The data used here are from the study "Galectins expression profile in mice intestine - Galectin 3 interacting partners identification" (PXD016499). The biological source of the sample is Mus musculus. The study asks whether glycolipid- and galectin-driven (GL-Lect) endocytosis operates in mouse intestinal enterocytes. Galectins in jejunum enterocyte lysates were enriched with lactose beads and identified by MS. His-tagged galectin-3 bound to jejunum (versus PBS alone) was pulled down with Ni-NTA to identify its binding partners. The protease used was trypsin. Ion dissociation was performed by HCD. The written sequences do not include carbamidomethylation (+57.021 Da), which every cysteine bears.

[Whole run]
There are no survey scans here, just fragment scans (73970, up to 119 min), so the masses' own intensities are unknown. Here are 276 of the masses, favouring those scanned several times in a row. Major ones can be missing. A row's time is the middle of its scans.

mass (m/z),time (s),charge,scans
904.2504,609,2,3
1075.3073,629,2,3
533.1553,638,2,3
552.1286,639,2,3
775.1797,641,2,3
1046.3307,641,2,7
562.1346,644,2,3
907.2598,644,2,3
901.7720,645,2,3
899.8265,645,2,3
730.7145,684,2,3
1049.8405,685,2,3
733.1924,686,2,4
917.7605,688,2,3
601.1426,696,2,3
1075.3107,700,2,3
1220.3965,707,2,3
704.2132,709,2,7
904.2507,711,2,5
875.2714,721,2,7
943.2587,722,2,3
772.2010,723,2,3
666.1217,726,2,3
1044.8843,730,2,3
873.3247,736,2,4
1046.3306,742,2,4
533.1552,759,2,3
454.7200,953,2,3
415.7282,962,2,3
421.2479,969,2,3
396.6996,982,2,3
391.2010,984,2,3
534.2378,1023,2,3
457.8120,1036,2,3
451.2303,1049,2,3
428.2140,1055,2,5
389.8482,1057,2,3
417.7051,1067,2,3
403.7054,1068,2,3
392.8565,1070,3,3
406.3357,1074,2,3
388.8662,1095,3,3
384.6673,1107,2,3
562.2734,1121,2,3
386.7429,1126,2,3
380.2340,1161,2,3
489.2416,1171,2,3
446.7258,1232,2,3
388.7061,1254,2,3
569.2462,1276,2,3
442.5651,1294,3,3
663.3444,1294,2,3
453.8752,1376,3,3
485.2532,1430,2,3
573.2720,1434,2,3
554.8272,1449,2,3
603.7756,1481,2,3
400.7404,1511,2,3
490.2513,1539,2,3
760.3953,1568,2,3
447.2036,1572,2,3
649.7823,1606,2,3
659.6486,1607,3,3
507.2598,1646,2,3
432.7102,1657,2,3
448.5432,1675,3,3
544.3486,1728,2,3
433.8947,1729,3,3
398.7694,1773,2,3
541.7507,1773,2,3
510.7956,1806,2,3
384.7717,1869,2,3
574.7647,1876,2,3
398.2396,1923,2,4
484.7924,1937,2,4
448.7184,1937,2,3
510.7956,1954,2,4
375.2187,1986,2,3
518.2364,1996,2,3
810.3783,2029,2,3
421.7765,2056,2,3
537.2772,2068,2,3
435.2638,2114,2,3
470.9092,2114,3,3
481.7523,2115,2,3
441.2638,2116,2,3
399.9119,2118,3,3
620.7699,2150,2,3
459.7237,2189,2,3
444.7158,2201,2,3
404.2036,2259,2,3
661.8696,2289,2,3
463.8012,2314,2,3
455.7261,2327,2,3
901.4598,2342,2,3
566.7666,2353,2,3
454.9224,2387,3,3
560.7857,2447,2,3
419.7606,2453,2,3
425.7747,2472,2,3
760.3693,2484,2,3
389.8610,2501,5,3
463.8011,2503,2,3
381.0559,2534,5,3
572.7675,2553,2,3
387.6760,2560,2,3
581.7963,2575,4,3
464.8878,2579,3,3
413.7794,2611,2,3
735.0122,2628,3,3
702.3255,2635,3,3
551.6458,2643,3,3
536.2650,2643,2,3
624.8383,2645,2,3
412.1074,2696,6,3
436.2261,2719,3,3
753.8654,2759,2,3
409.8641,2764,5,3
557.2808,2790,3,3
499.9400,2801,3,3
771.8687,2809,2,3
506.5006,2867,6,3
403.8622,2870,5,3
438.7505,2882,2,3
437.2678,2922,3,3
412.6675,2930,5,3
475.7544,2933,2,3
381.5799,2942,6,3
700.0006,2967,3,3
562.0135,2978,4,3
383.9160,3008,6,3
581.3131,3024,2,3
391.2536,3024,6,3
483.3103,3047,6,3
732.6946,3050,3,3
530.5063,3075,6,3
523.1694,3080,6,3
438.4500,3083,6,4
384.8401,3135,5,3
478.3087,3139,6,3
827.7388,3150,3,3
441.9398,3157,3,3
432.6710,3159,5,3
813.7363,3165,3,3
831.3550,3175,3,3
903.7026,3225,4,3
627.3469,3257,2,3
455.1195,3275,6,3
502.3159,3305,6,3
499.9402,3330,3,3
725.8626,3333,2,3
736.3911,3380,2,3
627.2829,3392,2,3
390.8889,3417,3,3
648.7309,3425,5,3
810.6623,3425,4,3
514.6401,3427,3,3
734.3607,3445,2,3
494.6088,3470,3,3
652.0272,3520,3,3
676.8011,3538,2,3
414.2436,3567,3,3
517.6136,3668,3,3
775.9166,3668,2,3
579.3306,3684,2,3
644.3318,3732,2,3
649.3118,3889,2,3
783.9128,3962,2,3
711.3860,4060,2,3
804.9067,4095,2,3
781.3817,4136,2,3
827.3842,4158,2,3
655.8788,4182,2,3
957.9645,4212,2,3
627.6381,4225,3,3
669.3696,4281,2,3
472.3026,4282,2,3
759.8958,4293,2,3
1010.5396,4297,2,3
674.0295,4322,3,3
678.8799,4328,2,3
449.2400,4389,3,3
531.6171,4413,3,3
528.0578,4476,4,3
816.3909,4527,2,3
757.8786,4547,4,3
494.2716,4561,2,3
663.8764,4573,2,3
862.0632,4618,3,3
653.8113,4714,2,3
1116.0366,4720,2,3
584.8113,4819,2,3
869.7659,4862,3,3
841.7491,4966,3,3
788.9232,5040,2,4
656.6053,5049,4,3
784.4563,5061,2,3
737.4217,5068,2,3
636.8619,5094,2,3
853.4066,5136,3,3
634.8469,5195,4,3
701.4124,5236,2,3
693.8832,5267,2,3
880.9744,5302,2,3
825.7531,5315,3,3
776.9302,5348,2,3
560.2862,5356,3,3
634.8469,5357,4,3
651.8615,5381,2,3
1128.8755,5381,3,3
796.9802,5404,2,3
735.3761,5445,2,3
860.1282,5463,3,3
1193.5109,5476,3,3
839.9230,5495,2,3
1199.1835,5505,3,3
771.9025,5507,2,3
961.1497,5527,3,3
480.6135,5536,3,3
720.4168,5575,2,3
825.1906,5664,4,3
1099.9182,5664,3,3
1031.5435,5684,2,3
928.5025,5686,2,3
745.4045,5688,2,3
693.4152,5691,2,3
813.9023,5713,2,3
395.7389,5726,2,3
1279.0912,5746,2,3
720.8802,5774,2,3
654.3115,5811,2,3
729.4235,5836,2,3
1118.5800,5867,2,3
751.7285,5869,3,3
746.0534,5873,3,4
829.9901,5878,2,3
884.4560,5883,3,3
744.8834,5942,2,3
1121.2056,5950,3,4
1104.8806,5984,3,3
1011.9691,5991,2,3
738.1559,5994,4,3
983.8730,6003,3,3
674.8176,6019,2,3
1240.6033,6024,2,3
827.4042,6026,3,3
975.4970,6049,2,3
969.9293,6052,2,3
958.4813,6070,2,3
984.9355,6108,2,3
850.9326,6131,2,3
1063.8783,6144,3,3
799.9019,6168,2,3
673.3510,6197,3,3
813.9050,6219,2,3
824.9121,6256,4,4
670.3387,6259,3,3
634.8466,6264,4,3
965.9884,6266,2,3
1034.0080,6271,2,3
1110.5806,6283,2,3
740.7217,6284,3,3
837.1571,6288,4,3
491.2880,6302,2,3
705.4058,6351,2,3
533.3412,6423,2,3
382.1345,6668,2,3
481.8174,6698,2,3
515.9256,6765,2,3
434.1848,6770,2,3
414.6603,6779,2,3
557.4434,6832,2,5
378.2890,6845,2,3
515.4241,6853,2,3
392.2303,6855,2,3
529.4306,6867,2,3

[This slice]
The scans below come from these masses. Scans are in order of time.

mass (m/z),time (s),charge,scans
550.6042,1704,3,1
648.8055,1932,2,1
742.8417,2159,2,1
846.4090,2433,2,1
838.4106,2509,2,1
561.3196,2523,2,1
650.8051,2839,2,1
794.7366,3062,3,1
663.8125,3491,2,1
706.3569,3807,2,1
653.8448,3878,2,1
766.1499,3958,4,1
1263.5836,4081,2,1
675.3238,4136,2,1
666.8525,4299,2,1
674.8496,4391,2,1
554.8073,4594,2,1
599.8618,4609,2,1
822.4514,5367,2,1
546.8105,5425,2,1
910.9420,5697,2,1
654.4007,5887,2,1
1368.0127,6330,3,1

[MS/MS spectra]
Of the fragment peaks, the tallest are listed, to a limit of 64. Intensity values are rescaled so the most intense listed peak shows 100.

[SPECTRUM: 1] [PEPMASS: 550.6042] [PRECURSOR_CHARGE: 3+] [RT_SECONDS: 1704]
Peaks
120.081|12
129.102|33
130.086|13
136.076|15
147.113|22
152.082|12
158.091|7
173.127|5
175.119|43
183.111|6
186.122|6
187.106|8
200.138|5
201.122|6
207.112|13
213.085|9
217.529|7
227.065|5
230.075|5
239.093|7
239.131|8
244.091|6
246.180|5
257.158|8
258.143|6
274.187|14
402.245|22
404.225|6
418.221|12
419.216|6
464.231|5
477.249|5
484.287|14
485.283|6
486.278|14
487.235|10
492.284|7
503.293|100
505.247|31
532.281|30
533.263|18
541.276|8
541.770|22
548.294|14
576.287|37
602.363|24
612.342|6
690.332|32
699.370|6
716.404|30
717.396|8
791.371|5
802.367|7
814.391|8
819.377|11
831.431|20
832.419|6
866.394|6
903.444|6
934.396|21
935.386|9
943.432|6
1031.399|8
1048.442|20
Top candidate: RFNSANEDNVTQVR (confidence 0.99)
Peak annotations: 120.081 -> imm(F); 158.091 -> y1-NH3; 173.127 -> VT-CO internal; 175.119 -> y1; 183.111 -> VT-H2O internal; 201.122 -> VT internal; 230.075 -> DN internal; 244.091 -> NE internal; 257.158 -> y2-NH3; 274.187 -> y2; 402.245 -> y3; 418.221 -> b3; 485.283 -> y4-H2O; 503.293 -> y4; 505.247 -> b4; 548.294 -> a5; 576.287 -> b5; 602.363 -> y5; 690.332 -> b6; 716.404 -> y6; 819.377 -> b7; 831.431 -> y7; 934.396 -> b8; 1048.442 -> b9

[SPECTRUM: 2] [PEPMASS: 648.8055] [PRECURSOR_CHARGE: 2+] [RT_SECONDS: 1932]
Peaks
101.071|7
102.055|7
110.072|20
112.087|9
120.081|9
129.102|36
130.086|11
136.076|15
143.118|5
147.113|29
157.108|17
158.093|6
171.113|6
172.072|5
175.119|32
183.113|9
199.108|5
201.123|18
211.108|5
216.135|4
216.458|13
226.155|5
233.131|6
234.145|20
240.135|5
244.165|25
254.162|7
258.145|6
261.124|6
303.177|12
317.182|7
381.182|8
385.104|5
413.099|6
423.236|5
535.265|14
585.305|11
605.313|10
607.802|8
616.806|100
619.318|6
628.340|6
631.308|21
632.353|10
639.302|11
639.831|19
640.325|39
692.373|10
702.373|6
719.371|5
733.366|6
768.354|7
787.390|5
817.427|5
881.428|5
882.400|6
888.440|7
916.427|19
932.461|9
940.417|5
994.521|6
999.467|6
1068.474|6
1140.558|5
Top candidate: RPPWSYEM(ox)SK (confidence 0.99)
Peak annotations: 102.055 -> imm(E); 112.087 -> imm(R-NH3); 129.102 -> y1-H2O; 130.086 -> y1-NH3; 136.076 -> imm(Y); 147.113 -> y1; 216.135 -> y2-H2O; 234.145 -> y2; 254.162 -> b2; 317.182 -> y3-CH4SO; 381.182 -> y3; 616.806 -> prec-CH4SO^2+; 787.390 -> b6; 882.400 -> y7-CH4SO; 888.440 -> a7; 916.427 -> b7; 999.467 -> b8-CH4SO

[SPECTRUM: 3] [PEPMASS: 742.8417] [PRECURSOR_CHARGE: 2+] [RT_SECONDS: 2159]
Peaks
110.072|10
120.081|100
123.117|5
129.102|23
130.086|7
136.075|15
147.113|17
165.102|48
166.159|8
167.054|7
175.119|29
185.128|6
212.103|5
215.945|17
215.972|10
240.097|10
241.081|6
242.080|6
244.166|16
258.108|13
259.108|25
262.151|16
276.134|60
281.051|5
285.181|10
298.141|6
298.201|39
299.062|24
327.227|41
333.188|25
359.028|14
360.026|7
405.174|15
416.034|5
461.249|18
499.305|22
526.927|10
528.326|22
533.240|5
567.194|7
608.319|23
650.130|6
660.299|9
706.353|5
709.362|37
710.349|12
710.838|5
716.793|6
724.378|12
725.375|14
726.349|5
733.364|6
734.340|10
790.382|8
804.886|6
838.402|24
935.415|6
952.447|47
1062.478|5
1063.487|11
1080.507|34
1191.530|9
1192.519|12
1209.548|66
Top candidate: FQEQNETFQASR (confidence 0.99)
Peak annotations: 120.081 -> imm(F); 175.119 -> y1; 240.097 -> QE-H2O internal; 258.108 -> QE internal; 259.108 -> b2-NH3; 262.151 -> y2; 276.134 -> b2; 333.188 -> y3; 405.174 -> b3; 461.249 -> y4; 533.240 -> b4; 608.319 -> y5; 660.299 -> y11-H2O^2+; 709.362 -> y6; 838.402 -> y7; 935.415 -> y8-NH3; 952.447 -> y8; 1063.487 -> y9-NH3; 1080.507 -> y9; 1191.530 -> y10-H2O; 1192.519 -> y10-NH3; 1209.548 -> y10

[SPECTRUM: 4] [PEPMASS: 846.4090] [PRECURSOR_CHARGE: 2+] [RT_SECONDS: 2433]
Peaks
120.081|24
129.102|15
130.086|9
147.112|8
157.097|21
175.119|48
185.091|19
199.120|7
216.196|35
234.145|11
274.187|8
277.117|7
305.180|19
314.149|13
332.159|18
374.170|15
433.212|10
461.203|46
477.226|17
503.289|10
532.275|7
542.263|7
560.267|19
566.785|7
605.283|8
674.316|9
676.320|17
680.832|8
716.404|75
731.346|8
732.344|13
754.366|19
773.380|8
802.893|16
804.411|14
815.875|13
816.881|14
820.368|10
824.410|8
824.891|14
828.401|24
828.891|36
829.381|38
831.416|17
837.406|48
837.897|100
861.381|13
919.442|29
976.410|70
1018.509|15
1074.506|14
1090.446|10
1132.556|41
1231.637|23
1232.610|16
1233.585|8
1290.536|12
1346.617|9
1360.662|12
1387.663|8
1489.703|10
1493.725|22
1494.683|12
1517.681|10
Compared with scan 1, the neutral mass is about 42.01 Da heavier. The peaks in common include scan 1's y1, y2, y4, y6 and y7. Moved by the same mass: that scan's b6 to 732.344, b7 to 861.381, b8 to 976.410, b9 to 1090.446.
Top candidate: (ac)-RFNSANEDNVTQVR (confidence 0.85)
Peak annotations: 120.081 -> imm(F); 175.119 -> y1; 199.120 -> b1; 274.187 -> y2; 503.289 -> y4; 716.404 -> y6; 732.344 -> b6; 831.416 -> y7; 837.406 -> prec-H2O^2+; 837.897 -> prec-NH3^2+; 861.381 -> b7; 976.410 -> b8; 1074.506 -> y9; 1090.446 -> b9; 1232.610 -> y11; 1346.617 -> y12; 1489.703 -> a13; 1493.725 -> y13; 1517.681 -> b13
Likely also present: SPFEVNVDKAQGDASK [z=2] - 147.112 -> y1; 185.091 -> b2; 234.145 -> y2; 305.180 -> y3; 332.159 -> b3; 461.203 -> b4; 477.226 -> y5; 560.267 -> b5; 605.283 -> y6; 674.316 -> b6; 676.320 -> y7; 773.380 -> b7; 919.442 -> y9; 1018.509 -> y10; 1132.556 -> y11; 1360.662 -> y13

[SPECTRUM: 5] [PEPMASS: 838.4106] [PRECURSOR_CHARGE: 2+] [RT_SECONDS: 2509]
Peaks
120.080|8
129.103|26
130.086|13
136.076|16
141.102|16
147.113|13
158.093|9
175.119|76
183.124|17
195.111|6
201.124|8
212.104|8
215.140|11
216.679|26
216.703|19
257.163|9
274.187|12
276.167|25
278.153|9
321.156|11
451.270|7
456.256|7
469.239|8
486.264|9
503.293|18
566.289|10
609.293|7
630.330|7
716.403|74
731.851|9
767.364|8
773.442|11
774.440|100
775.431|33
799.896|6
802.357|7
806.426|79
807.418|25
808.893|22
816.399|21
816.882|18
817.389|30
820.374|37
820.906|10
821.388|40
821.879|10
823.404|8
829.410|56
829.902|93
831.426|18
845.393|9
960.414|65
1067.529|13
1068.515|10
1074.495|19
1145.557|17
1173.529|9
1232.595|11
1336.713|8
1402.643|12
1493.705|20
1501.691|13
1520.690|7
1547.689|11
Compared with scan 1, this peptide measures about 26.02 Da heavier. The peaks in common include that scan's y1, y2, y4, y6 and y7. Moved by the same mass: scan 1's b7 to 845.393, b8 to 960.414.
Top candidate: (+26)-RFNSANEDNVTQVR (confidence 0.80)
Peak annotations: 120.080 -> imm(F); 158.093 -> y1-NH3; 175.119 -> y1; 183.124 -> b1; 201.124 -> VT internal; 257.163 -> y2-NH3; 274.187 -> y2; 486.264 -> y4-NH3; 503.293 -> y4; 716.403 -> y6; 817.389 -> a7; 829.410 -> prec-H2O^2+; 829.902 -> prec-NH3^2+; 831.426 -> y7; 845.393 -> b7; 960.414 -> b8; 1145.557 -> y10; 1173.529 -> b10; 1232.595 -> y11; 1402.643 -> b12; 1493.705 -> y13; 1501.691 -> b13

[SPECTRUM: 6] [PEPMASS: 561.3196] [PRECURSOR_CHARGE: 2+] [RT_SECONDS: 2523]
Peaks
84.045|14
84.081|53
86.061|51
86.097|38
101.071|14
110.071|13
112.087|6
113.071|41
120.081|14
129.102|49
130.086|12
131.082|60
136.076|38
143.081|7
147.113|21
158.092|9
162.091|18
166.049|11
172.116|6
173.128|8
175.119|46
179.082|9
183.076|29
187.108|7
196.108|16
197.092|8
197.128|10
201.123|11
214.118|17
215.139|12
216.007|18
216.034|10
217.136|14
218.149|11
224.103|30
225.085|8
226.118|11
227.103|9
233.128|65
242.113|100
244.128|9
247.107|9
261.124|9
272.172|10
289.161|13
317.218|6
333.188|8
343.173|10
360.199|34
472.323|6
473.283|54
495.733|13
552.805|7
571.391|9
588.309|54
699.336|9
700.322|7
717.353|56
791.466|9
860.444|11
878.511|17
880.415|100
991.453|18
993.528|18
Top candidate: KDSGYVIALR (confidence 0.99)
Peak annotations: 84.081 -> imm(K-NH3); 86.097 -> imm(L/I); 112.087 -> imm(R-NH3); 136.076 -> imm(Y); 158.092 -> y1-NH3; 175.119 -> y1; 226.118 -> b2-H2O; 227.103 -> b2-NH3; 244.128 -> b2; 472.323 -> y4; 552.805 -> prec-NH3^2+; 571.391 -> y5; 791.466 -> y7; 878.511 -> y8; 993.528 -> y9

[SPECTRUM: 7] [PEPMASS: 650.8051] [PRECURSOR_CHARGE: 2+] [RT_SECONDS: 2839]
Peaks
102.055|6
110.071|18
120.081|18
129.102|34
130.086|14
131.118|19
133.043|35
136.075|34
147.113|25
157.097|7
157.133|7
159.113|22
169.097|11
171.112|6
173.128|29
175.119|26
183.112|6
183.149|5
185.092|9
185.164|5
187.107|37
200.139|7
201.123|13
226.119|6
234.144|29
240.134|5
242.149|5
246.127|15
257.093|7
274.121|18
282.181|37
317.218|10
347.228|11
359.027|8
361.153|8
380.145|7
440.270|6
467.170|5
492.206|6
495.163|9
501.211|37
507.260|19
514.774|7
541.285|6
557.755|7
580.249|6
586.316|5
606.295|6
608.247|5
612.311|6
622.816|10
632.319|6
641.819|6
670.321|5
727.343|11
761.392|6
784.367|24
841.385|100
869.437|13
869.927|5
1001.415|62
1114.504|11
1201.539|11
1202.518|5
Top candidate: VSLCGGGYCISK (confidence 0.99)
Peak annotations: 129.102 -> y1-H2O; 130.086 -> y1-NH3; 133.043 -> imm(C(cam)); 136.075 -> imm(Y); 147.113 -> y1; 159.113 -> a2; 169.097 -> b2-H2O; 173.128 -> SL-CO internal; 183.112 -> SL-H2O internal; 187.107 -> b2; 201.123 -> SL internal; 234.144 -> y2; 246.127 -> LC-CO internal; 274.121 -> LC internal; 282.181 -> b3-H2O; 347.228 -> y3; 361.153 -> SLC internal; 492.206 -> y9-H2O^2+; 501.211 -> y9^2+; 507.260 -> y4; 557.755 -> y10^2+; 670.321 -> y5; 727.343 -> y6; 784.367 -> y7; 841.385 -> y8; 1001.415 -> y9; 1114.504 -> y10; 1201.539 -> y11

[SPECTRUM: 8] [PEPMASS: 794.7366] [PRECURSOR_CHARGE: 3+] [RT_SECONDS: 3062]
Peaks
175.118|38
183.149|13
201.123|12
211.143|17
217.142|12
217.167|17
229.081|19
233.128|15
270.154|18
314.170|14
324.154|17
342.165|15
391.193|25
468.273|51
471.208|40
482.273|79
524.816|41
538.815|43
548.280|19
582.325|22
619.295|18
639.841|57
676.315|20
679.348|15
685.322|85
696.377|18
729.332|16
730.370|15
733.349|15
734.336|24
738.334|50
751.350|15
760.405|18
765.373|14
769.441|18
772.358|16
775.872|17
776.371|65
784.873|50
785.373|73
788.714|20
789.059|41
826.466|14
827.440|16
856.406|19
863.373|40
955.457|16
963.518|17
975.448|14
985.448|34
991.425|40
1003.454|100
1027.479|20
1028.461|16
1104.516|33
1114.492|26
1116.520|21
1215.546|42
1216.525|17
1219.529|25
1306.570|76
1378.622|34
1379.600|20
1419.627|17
Top candidate: KIRELEGHISDLQEDLDSER (confidence 0.99)
Peak annotations: 175.118 -> y1; 391.193 -> y3; 482.273 -> b8^2+; 538.815 -> b9^2+; 582.325 -> b10^2+; 619.295 -> y5; 639.841 -> b11^2+; 696.377 -> b12^2+; 734.336 -> y6; 760.405 -> b13^2+; 789.059 -> prec-NH3^3+; 826.466 -> b7; 863.373 -> y7; 991.425 -> y8; 1104.516 -> y9; 1219.529 -> y10; 1306.570 -> y11

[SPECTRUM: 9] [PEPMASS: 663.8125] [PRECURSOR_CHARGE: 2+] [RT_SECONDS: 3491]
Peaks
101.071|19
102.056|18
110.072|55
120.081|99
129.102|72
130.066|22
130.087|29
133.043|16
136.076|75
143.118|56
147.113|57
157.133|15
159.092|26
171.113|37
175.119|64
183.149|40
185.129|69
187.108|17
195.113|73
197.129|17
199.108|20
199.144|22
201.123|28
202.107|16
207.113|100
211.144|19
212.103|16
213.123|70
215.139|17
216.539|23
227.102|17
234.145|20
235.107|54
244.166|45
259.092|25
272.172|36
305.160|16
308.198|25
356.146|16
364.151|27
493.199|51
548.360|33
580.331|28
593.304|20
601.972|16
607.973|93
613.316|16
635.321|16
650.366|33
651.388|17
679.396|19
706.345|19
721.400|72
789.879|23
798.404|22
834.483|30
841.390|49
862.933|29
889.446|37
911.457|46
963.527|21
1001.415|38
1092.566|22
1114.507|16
Top candidate: (+26)-VSLCGGGYCISK (confidence 0.35)
Peak annotations: 129.102 -> y1-H2O; 130.087 -> y1-NH3; 133.043 -> imm(C(cam)); 136.076 -> imm(Y); 147.113 -> y1; 185.129 -> a2; 195.113 -> b2-H2O; 213.123 -> b2; 234.145 -> y2; 308.198 -> b3-H2O; 841.390 -> y8; 1001.415 -> y9; 1114.507 -> y10

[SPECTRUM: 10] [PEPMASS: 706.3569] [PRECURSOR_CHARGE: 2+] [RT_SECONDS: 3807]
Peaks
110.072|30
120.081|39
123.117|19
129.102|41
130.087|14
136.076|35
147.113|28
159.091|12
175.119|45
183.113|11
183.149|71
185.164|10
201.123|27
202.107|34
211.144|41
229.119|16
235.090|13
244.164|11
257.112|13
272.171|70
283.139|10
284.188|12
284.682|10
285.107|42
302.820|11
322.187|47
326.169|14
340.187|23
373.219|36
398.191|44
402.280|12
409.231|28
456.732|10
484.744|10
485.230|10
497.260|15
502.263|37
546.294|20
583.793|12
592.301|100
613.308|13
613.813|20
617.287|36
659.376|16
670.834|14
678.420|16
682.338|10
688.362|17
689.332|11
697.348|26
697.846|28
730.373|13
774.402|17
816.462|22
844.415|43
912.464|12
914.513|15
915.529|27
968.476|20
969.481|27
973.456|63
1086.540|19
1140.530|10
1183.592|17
Top candidate: LDPLENLDEPTR (confidence 0.99)
Peak annotations: 175.119 -> y1; 201.123 -> a2; 229.119 -> b2; 326.169 -> b3; 340.187 -> PLE internal; 373.219 -> y3; 485.230 -> y4-NH3; 502.263 -> y4; 583.793 -> y10-NH3^2+; 592.301 -> y10^2+; 617.287 -> y5; 682.338 -> b6; 697.348 -> prec-H2O^2+; 697.846 -> prec-NH3^2+; 730.373 -> y6; 844.415 -> y7; 973.456 -> y8; 1086.540 -> y9; 1183.592 -> y10

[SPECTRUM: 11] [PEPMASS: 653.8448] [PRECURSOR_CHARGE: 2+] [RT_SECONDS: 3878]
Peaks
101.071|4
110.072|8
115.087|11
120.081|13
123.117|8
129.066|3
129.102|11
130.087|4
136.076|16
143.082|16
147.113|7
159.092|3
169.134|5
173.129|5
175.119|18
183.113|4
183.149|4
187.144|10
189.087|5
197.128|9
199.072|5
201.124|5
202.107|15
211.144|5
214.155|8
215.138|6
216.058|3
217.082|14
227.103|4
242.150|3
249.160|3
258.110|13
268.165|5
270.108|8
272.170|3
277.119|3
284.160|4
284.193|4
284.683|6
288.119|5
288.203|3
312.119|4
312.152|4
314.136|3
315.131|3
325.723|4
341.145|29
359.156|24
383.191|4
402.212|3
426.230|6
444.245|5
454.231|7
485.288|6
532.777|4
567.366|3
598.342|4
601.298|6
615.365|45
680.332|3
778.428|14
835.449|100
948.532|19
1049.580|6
Top candidate: AADTIGYPVMIR (confidence 0.99)
Peak annotations: 115.087 -> a2; 136.076 -> imm(Y); 143.082 -> b2; 169.134 -> PV-CO internal; 175.119 -> y1; 187.144 -> TI-CO internal; 189.087 -> DT-CO internal; 197.128 -> PV internal; 199.072 -> DT-H2O internal; 215.138 -> TI internal; 217.082 -> DT internal; 258.110 -> b3; 270.108 -> ADT-H2O internal; 288.119 -> ADT internal; 288.203 -> y2; 341.145 -> b4-H2O; 359.156 -> b4; 402.212 -> y3-NH3; 454.231 -> b5-H2O; 598.342 -> y5-NH3; 615.365 -> y5; 778.428 -> y6; 835.449 -> y7; 948.532 -> y8; 1049.580 -> y9

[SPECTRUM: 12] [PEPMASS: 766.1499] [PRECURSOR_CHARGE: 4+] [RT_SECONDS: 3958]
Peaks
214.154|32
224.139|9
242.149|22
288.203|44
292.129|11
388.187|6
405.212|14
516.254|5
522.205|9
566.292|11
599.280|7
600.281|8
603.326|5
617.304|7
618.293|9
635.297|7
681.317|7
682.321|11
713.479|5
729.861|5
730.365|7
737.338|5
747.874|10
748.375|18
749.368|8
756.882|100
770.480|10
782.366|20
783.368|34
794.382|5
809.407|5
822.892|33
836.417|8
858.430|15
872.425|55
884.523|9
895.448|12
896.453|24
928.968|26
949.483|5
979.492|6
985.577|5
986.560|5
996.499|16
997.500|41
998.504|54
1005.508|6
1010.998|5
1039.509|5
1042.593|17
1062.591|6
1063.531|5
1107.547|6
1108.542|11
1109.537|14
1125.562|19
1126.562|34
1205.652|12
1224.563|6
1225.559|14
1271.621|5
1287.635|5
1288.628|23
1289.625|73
Top candidate: RSSFVCVILSHGDEGVIYGTNGPVELKK (confidence 0.90)
Peak annotations: 566.292 -> b10-H2O^2+; 603.326 -> y11^2+; 729.861 -> b13^2+; 730.365 -> b13^2+ iso1; 737.338 -> b6; 770.480 -> y7; 794.382 -> b14^2+; 822.892 -> b15^2+; 836.417 -> b7; 872.425 -> b16^2+; 884.523 -> y8; 928.968 -> b17^2+; 949.483 -> b8; 985.577 -> y9; 1042.593 -> y10; 1062.591 -> b9; 1205.652 -> y11
Likely also present: QLYQTLTDYDIR [z=2] - 242.149 -> b2; 288.203 -> y2; 405.212 -> b3; 681.317 -> y5; 782.366 -> y6; 895.448 -> y7; 996.499 -> y8

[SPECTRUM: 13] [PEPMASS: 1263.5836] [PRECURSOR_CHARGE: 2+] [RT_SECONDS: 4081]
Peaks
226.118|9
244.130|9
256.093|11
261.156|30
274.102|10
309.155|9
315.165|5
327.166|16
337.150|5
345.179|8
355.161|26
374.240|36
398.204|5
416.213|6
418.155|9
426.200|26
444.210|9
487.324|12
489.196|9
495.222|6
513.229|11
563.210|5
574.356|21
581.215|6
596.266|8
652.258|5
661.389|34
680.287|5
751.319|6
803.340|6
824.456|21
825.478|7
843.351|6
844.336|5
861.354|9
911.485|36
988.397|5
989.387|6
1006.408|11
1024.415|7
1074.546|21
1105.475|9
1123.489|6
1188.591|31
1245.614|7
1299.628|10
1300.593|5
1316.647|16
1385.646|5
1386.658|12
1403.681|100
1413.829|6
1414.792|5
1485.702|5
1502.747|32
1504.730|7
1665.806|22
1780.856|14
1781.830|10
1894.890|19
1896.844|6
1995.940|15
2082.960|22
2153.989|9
Top candidate: EGSVASTNDYVSQNYSYSSILNK (confidence 0.99)
Peak annotations: 244.130 -> y2-NH3; 256.093 -> b3-H2O; 261.156 -> y2; 274.102 -> b3; 315.165 -> VSQ internal; 345.179 -> SVAS internal; 355.161 -> b4-H2O; 374.240 -> y3; 416.213 -> a5; 418.155 -> STND internal; 426.200 -> b5-H2O; 444.210 -> b5; 487.324 -> y4; 513.229 -> b6-H2O; 574.356 -> y5; 661.389 -> y6; 824.456 -> y7; 843.351 -> b9-H2O; 844.336 -> b9-NH3; 861.354 -> b9; 911.485 -> y8; 1006.408 -> b10-H2O; 1024.415 -> b10; 1074.546 -> y9; 1105.475 -> b11-H2O; 1123.489 -> b11; 1188.591 -> y10; 1299.628 -> y11-NH3; 1316.647 -> y11; 1386.658 -> y12-NH3; 1403.681 -> y12; 1502.747 -> y13; 1665.806 -> y14; 1780.856 -> y15; 1894.890 -> y16; 1995.940 -> y17; 2082.960 -> y18; 2153.989 -> y19

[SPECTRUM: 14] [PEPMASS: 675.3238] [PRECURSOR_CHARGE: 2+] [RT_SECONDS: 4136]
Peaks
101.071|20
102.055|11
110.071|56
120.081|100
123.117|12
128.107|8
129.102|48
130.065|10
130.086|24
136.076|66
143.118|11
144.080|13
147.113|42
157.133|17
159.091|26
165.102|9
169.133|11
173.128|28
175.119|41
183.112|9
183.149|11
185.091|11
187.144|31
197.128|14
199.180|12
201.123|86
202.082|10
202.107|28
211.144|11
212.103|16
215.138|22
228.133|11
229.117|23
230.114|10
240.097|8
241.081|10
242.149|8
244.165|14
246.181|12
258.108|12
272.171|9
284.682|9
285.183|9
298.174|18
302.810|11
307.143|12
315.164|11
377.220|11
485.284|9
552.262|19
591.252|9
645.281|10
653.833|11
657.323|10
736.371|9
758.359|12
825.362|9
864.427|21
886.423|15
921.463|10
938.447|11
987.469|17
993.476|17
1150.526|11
Top candidate: DIQEGADMLMVK (confidence 0.99)
Peak annotations: 101.071 -> imm(Q); 102.055 -> imm(E); 129.102 -> y1-H2O; 130.086 -> y1-NH3; 147.113 -> y1; 201.123 -> a2; 229.117 -> b2; 240.097 -> EGA-H2O internal; 246.181 -> y2; 258.108 -> EGA internal; 377.220 -> y3; 552.262 -> y10-H2O^2+; 736.371 -> y6; 864.427 -> y8; 993.476 -> y9

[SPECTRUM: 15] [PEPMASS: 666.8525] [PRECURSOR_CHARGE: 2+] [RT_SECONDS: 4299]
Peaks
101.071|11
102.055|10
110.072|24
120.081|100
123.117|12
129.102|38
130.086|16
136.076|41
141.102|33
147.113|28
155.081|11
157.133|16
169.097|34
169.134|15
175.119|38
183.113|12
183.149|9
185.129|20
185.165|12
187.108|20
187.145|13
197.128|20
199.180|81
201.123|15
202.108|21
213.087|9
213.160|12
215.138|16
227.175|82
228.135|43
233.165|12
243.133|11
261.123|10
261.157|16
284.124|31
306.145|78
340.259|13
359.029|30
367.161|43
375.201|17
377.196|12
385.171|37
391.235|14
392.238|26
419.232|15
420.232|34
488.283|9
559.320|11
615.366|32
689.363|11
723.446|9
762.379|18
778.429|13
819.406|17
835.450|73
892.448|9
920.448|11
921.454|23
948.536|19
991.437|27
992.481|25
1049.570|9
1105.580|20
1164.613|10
Relative to scan 11, the neutral mass is about 26.02 Da heavier. Recurring here: that scan's y1, y5, y6, y7 and y8. Shifted by that mass: that scan's b2 to 169.097, b3 to 284.124, b4 to 385.171.
Top candidate: (+26)-AADTIGYPVMIR (confidence 0.85)
Peak annotations: 136.076 -> imm(Y); 141.102 -> a2; 169.097 -> b2; 175.119 -> y1; 284.124 -> b3; 367.161 -> b4-H2O; 385.171 -> b4; 615.366 -> y5; 778.429 -> y6; 835.450 -> y7; 948.536 -> y8; 1164.613 -> y10

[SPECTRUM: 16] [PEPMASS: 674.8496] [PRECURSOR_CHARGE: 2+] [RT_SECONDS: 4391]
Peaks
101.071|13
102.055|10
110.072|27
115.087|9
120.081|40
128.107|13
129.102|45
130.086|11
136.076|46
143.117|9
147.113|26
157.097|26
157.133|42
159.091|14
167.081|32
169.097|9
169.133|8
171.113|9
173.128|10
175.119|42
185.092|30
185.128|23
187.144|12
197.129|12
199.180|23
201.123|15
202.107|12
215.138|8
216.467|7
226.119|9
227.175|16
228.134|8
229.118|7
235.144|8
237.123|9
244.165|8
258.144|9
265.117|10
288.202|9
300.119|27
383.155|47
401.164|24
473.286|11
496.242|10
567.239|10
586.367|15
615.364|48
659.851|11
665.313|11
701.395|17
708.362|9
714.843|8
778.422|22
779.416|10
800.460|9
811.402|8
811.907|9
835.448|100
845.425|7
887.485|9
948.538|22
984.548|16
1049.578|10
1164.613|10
Compared with scan 11, the neutral mass is about 42.01 Da heavier. Recurring here: scan 11's y1, y2, y5, y6, y7, y8 and y9. Moved by the same mass: that scan's b2 to 185.092, b3 to 300.119, b4 to 401.164.
Top candidate: (ac)-AADTIGYPVMIR (confidence 0.85)
Peak annotations: 136.076 -> imm(Y); 143.117 -> IG-CO internal; 157.097 -> a2; 167.081 -> b2-H2O; 169.133 -> PV-CO internal; 171.113 -> IG internal; 175.119 -> y1; 185.092 -> b2; 187.144 -> TI-CO internal; 197.129 -> PV internal; 215.138 -> TI internal; 288.202 -> y2; 300.119 -> b3; 383.155 -> b4-H2O; 401.164 -> b4; 496.242 -> b5-H2O; 615.364 -> y5; 778.422 -> y6; 835.448 -> y7; 948.538 -> y8; 1049.578 -> y9; 1164.613 -> y10

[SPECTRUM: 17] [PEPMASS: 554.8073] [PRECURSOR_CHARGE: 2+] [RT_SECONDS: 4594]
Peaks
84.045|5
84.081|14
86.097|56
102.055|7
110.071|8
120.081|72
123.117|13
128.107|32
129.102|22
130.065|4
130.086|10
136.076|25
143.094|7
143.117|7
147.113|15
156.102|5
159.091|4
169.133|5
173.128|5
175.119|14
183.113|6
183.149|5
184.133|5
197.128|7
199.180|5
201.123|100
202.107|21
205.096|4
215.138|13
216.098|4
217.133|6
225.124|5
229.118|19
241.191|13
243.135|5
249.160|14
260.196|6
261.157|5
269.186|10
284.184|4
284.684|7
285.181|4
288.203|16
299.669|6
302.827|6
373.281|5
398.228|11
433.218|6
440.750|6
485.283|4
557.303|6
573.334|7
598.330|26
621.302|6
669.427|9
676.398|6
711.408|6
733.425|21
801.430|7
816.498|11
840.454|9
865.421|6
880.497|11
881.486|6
Top candidate: DIFGGM(ox)VLLK (confidence 0.99)
Peak annotations: 84.081 -> imm(K-NH3); 86.097 -> imm(L/I); 120.081 -> imm(F); 129.102 -> y1-H2O; 130.086 -> y1-NH3; 147.113 -> y1; 201.123 -> a2; 205.096 -> FG internal; 229.118 -> b2; 260.196 -> y2; 261.157 -> IF internal; 373.281 -> y3; 440.750 -> y8^2+; 669.427 -> y7-CH4SO; 676.398 -> y6; 733.425 -> y7; 816.498 -> y8-CH4SO; 880.497 -> y8

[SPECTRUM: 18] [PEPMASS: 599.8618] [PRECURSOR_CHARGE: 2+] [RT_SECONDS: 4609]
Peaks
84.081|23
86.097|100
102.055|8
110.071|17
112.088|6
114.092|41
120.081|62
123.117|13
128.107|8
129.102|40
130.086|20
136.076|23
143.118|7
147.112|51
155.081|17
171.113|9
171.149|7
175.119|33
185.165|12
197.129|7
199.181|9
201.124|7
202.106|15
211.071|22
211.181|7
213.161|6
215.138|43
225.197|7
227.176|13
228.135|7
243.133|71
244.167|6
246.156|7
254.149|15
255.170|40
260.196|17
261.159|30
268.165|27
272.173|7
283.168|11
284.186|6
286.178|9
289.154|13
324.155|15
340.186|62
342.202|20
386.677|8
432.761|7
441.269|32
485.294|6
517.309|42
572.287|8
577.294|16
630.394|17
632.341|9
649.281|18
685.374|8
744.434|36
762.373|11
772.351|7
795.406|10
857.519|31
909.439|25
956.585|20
Top candidate: LEVLNLGALTR (confidence 0.99)
Peak annotations: 86.097 -> imm(L/I); 102.055 -> imm(E); 112.088 -> imm(R-NH3); 175.119 -> y1; 215.138 -> a2; 243.133 -> b2; 268.165 -> ALT-H2O internal; 286.178 -> ALT internal; 342.202 -> b3; 517.309 -> y5; 630.394 -> y6; 744.434 -> y7; 857.519 -> y8; 956.585 -> y9

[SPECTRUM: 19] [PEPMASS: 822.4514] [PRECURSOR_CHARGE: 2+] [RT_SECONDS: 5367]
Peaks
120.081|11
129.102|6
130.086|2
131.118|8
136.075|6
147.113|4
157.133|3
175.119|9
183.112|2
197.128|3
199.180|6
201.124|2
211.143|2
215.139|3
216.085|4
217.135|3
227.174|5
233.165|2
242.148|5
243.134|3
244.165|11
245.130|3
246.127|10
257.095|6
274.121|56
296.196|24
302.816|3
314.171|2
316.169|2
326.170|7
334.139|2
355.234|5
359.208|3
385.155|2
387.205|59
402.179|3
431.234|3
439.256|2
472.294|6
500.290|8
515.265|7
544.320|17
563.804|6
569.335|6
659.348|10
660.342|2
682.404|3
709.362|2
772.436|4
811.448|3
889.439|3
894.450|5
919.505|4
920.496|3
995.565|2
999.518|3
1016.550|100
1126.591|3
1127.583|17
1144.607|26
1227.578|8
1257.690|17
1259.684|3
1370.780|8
Top candidate: LCLIQPFIDLQQR (confidence 0.99)
Peak annotations: 120.081 -> imm(F); 175.119 -> y1; 199.180 -> LI-CO internal; 217.135 -> PF-CO internal; 227.174 -> LI internal; 242.148 -> IQ internal; 245.130 -> PF internal; 246.127 -> a2; 274.121 -> b2; 355.234 -> LIQ internal; 359.208 -> a3; 387.205 -> b3; 431.234 -> y3; 472.294 -> a4; 500.290 -> b4; 515.265 -> CLIQ internal; 544.320 -> y4; 563.804 -> y9-H2O^2+; 659.348 -> y5; 772.436 -> y6; 919.505 -> y7; 999.518 -> y8-NH3; 1016.550 -> y8; 1126.591 -> y9-H2O; 1127.583 -> y9-NH3; 1144.607 -> y9; 1257.690 -> y10; 1370.780 -> y11

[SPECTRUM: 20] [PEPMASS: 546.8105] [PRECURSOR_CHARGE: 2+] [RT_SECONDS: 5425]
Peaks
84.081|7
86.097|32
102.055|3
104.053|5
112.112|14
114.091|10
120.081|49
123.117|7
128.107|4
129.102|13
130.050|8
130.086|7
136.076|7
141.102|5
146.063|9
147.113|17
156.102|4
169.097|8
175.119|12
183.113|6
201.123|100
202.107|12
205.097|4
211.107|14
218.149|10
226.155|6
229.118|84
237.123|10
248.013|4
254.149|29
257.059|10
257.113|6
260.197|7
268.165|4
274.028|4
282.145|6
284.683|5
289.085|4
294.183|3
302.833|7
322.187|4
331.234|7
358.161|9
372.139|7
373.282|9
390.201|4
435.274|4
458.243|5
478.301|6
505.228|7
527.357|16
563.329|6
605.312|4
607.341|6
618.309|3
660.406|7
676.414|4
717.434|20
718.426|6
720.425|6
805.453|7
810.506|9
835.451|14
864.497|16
Compared with scan 17, this peptide measures about 15.99 Da lighter. Recurring here: scan 17's b2, y1, y2 and y3. Moved by the same mass: scan 17's y6 to 660.406, y7 to 717.434, y8 to 864.497.
Top candidate: DIFGGMVLLK (confidence 0.99)
Peak annotations: 84.081 -> imm(K-NH3); 86.097 -> imm(L/I); 104.053 -> imm(M); 120.081 -> imm(F); 129.102 -> y1-H2O; 130.086 -> y1-NH3; 147.113 -> y1; 201.123 -> a2; 205.097 -> FG internal; 211.107 -> b2-H2O; 229.118 -> b2; 260.197 -> y2; 373.282 -> y3; 660.406 -> y6; 717.434 -> y7; 864.497 -> y8

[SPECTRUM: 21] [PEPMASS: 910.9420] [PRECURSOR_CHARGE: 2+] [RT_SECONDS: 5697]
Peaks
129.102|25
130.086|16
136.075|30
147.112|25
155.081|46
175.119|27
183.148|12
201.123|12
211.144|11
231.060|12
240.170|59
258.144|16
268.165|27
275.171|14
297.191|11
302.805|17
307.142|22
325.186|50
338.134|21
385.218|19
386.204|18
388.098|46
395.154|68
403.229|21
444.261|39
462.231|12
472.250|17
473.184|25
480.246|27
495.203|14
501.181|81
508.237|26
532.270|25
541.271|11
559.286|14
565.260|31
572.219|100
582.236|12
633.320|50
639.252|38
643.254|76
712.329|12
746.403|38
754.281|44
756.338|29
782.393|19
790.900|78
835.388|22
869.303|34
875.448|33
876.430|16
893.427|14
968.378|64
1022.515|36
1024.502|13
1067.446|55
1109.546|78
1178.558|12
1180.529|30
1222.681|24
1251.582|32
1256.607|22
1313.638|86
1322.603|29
Top candidate: (pyro)-QEPGLGFSFELTEQQK (confidence 0.99)
Peak annotations: 129.102 -> y1-H2O; 130.086 -> y1-NH3; 147.112 -> y1; 258.144 -> y2-NH3; 268.165 -> PGL internal; 275.171 -> y2; 325.186 -> PGLG internal; 338.134 -> b3; 385.218 -> y3-H2O; 386.204 -> y3-NH3; 395.154 -> b4; 403.229 -> y3; 480.246 -> a5; 508.237 -> b5; 532.270 -> y4; 559.286 -> PGLGFS internal; 565.260 -> b6; 633.320 -> y5; 712.329 -> b7; 746.403 -> y6; 782.393 -> y14-NH3^2+; 790.900 -> y14^2+; 875.448 -> y7; 1022.515 -> y8; 1109.546 -> y9; 1256.607 -> y10; 1313.638 -> y11

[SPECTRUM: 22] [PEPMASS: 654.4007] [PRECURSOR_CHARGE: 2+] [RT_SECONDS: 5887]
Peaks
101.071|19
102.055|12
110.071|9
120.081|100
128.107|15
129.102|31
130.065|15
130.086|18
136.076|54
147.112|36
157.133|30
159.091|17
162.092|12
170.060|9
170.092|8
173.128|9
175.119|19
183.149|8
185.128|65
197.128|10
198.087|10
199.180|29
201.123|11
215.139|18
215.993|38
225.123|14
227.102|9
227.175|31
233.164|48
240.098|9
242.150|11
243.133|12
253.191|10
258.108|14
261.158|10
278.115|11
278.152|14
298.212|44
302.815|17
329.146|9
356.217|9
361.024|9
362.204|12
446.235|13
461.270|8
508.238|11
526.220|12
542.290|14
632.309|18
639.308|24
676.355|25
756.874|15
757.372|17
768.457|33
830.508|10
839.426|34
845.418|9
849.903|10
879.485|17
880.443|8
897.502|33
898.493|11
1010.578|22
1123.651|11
Top candidate: ALLLEILH(ox)EIK (confidence 0.70)
Peak annotations: 102.055 -> imm(E); 110.071 -> imm(H); 129.102 -> y1-H2O; 130.086 -> y1-NH3; 147.112 -> y1; 157.133 -> a2; 185.128 -> b2; 298.212 -> b3; 356.217 -> LLE internal; 542.290 -> y4; 768.457 -> y6; 879.485 -> y7-H2O; 897.502 -> y7; 1010.578 -> y8

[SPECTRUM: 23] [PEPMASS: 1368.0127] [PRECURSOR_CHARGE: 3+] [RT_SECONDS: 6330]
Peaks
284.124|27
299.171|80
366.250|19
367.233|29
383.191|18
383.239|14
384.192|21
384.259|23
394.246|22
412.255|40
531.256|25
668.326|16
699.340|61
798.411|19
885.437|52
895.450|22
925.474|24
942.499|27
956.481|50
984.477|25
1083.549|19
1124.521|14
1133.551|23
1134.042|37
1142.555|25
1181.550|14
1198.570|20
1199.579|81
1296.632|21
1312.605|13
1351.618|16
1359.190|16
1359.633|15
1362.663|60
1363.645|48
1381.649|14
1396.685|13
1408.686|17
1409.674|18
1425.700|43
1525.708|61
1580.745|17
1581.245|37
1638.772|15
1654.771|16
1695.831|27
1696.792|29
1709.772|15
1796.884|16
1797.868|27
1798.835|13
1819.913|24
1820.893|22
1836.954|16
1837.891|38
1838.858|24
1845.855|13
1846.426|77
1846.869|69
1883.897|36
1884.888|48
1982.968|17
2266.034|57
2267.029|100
Top candidate: QLGIPTANFPEQVVDNLPADVSTGIYYGWASVGSGDVHK (confidence 0.90)
Peak annotations: 284.124 -> PAD internal; 299.171 -> b3; 383.191 -> PADV internal; 383.239 -> y3; 384.259 -> a4; 394.246 -> b4-H2O; 412.255 -> b4; 531.256 -> PTANF internal; 668.326 -> PEQVVD internal; 699.340 -> y7; 798.411 -> y8; 885.437 -> y9; 925.474 -> b9-NH3; 942.499 -> b9; 956.481 -> y10; 1124.521 -> y22-H2O^2+; 1133.551 -> y22^2+; 1142.555 -> y11; 1181.550 -> y12-H2O; 1199.579 -> y12; 1362.663 -> y13; 1525.708 -> y14; 1580.745 -> y30^2+; 1581.245 -> y30^2+ iso1; 1638.772 -> y15; 1695.831 -> y16; 1796.884 -> y17; 1819.913 -> b17-NH3; 1836.954 -> b17; 1845.855 -> y35^2+; 1883.897 -> y18; 1884.888 -> y18 iso1; 1982.968 -> y19; 2266.034 -> y22; 2267.029 -> y22 iso1

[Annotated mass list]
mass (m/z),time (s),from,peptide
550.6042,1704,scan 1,RFNSANEDNVTQVR
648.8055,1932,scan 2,RPPWSYEM(ox)SK
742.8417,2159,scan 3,FQEQNETFQASR
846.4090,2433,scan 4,(ac)-RFNSANEDNVTQVR
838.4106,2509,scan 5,(+26)-RFNSANEDNVTQVR (uncertain)
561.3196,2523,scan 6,KDSGYVIALR
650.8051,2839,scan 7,VSLCGGGYCISK
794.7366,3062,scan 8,KIRELEGHISDLQEDLDSER
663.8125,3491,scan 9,(+26)-VSLCGGGYCISK (only a guess)
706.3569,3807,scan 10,LDPLENLDEPTR
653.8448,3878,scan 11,AADTIGYPVMIR
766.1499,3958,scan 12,RSSFVCVILSHGDEGVIYGTNGPVELKK
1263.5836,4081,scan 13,EGSVASTNDYVSQNYSYSSILNK
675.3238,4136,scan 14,DIQEGADMLMVK
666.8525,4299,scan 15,(+26)-AADTIGYPVMIR
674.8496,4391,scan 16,(ac)-AADTIGYPVMIR
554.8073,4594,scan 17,DIFGGM(ox)VLLK
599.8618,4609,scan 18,LEVLNLGALTR
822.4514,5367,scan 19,LCLIQPFIDLQQR
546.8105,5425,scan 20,DIFGGMVLLK
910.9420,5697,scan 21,(pyro)-QEPGLGFSFELTEQQK
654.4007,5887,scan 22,ALLLEILH(ox)EIK (uncertain)
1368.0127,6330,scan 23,QLGIPTANFPEQVVDNLPADVSTGIYYGWASVGSGDVHK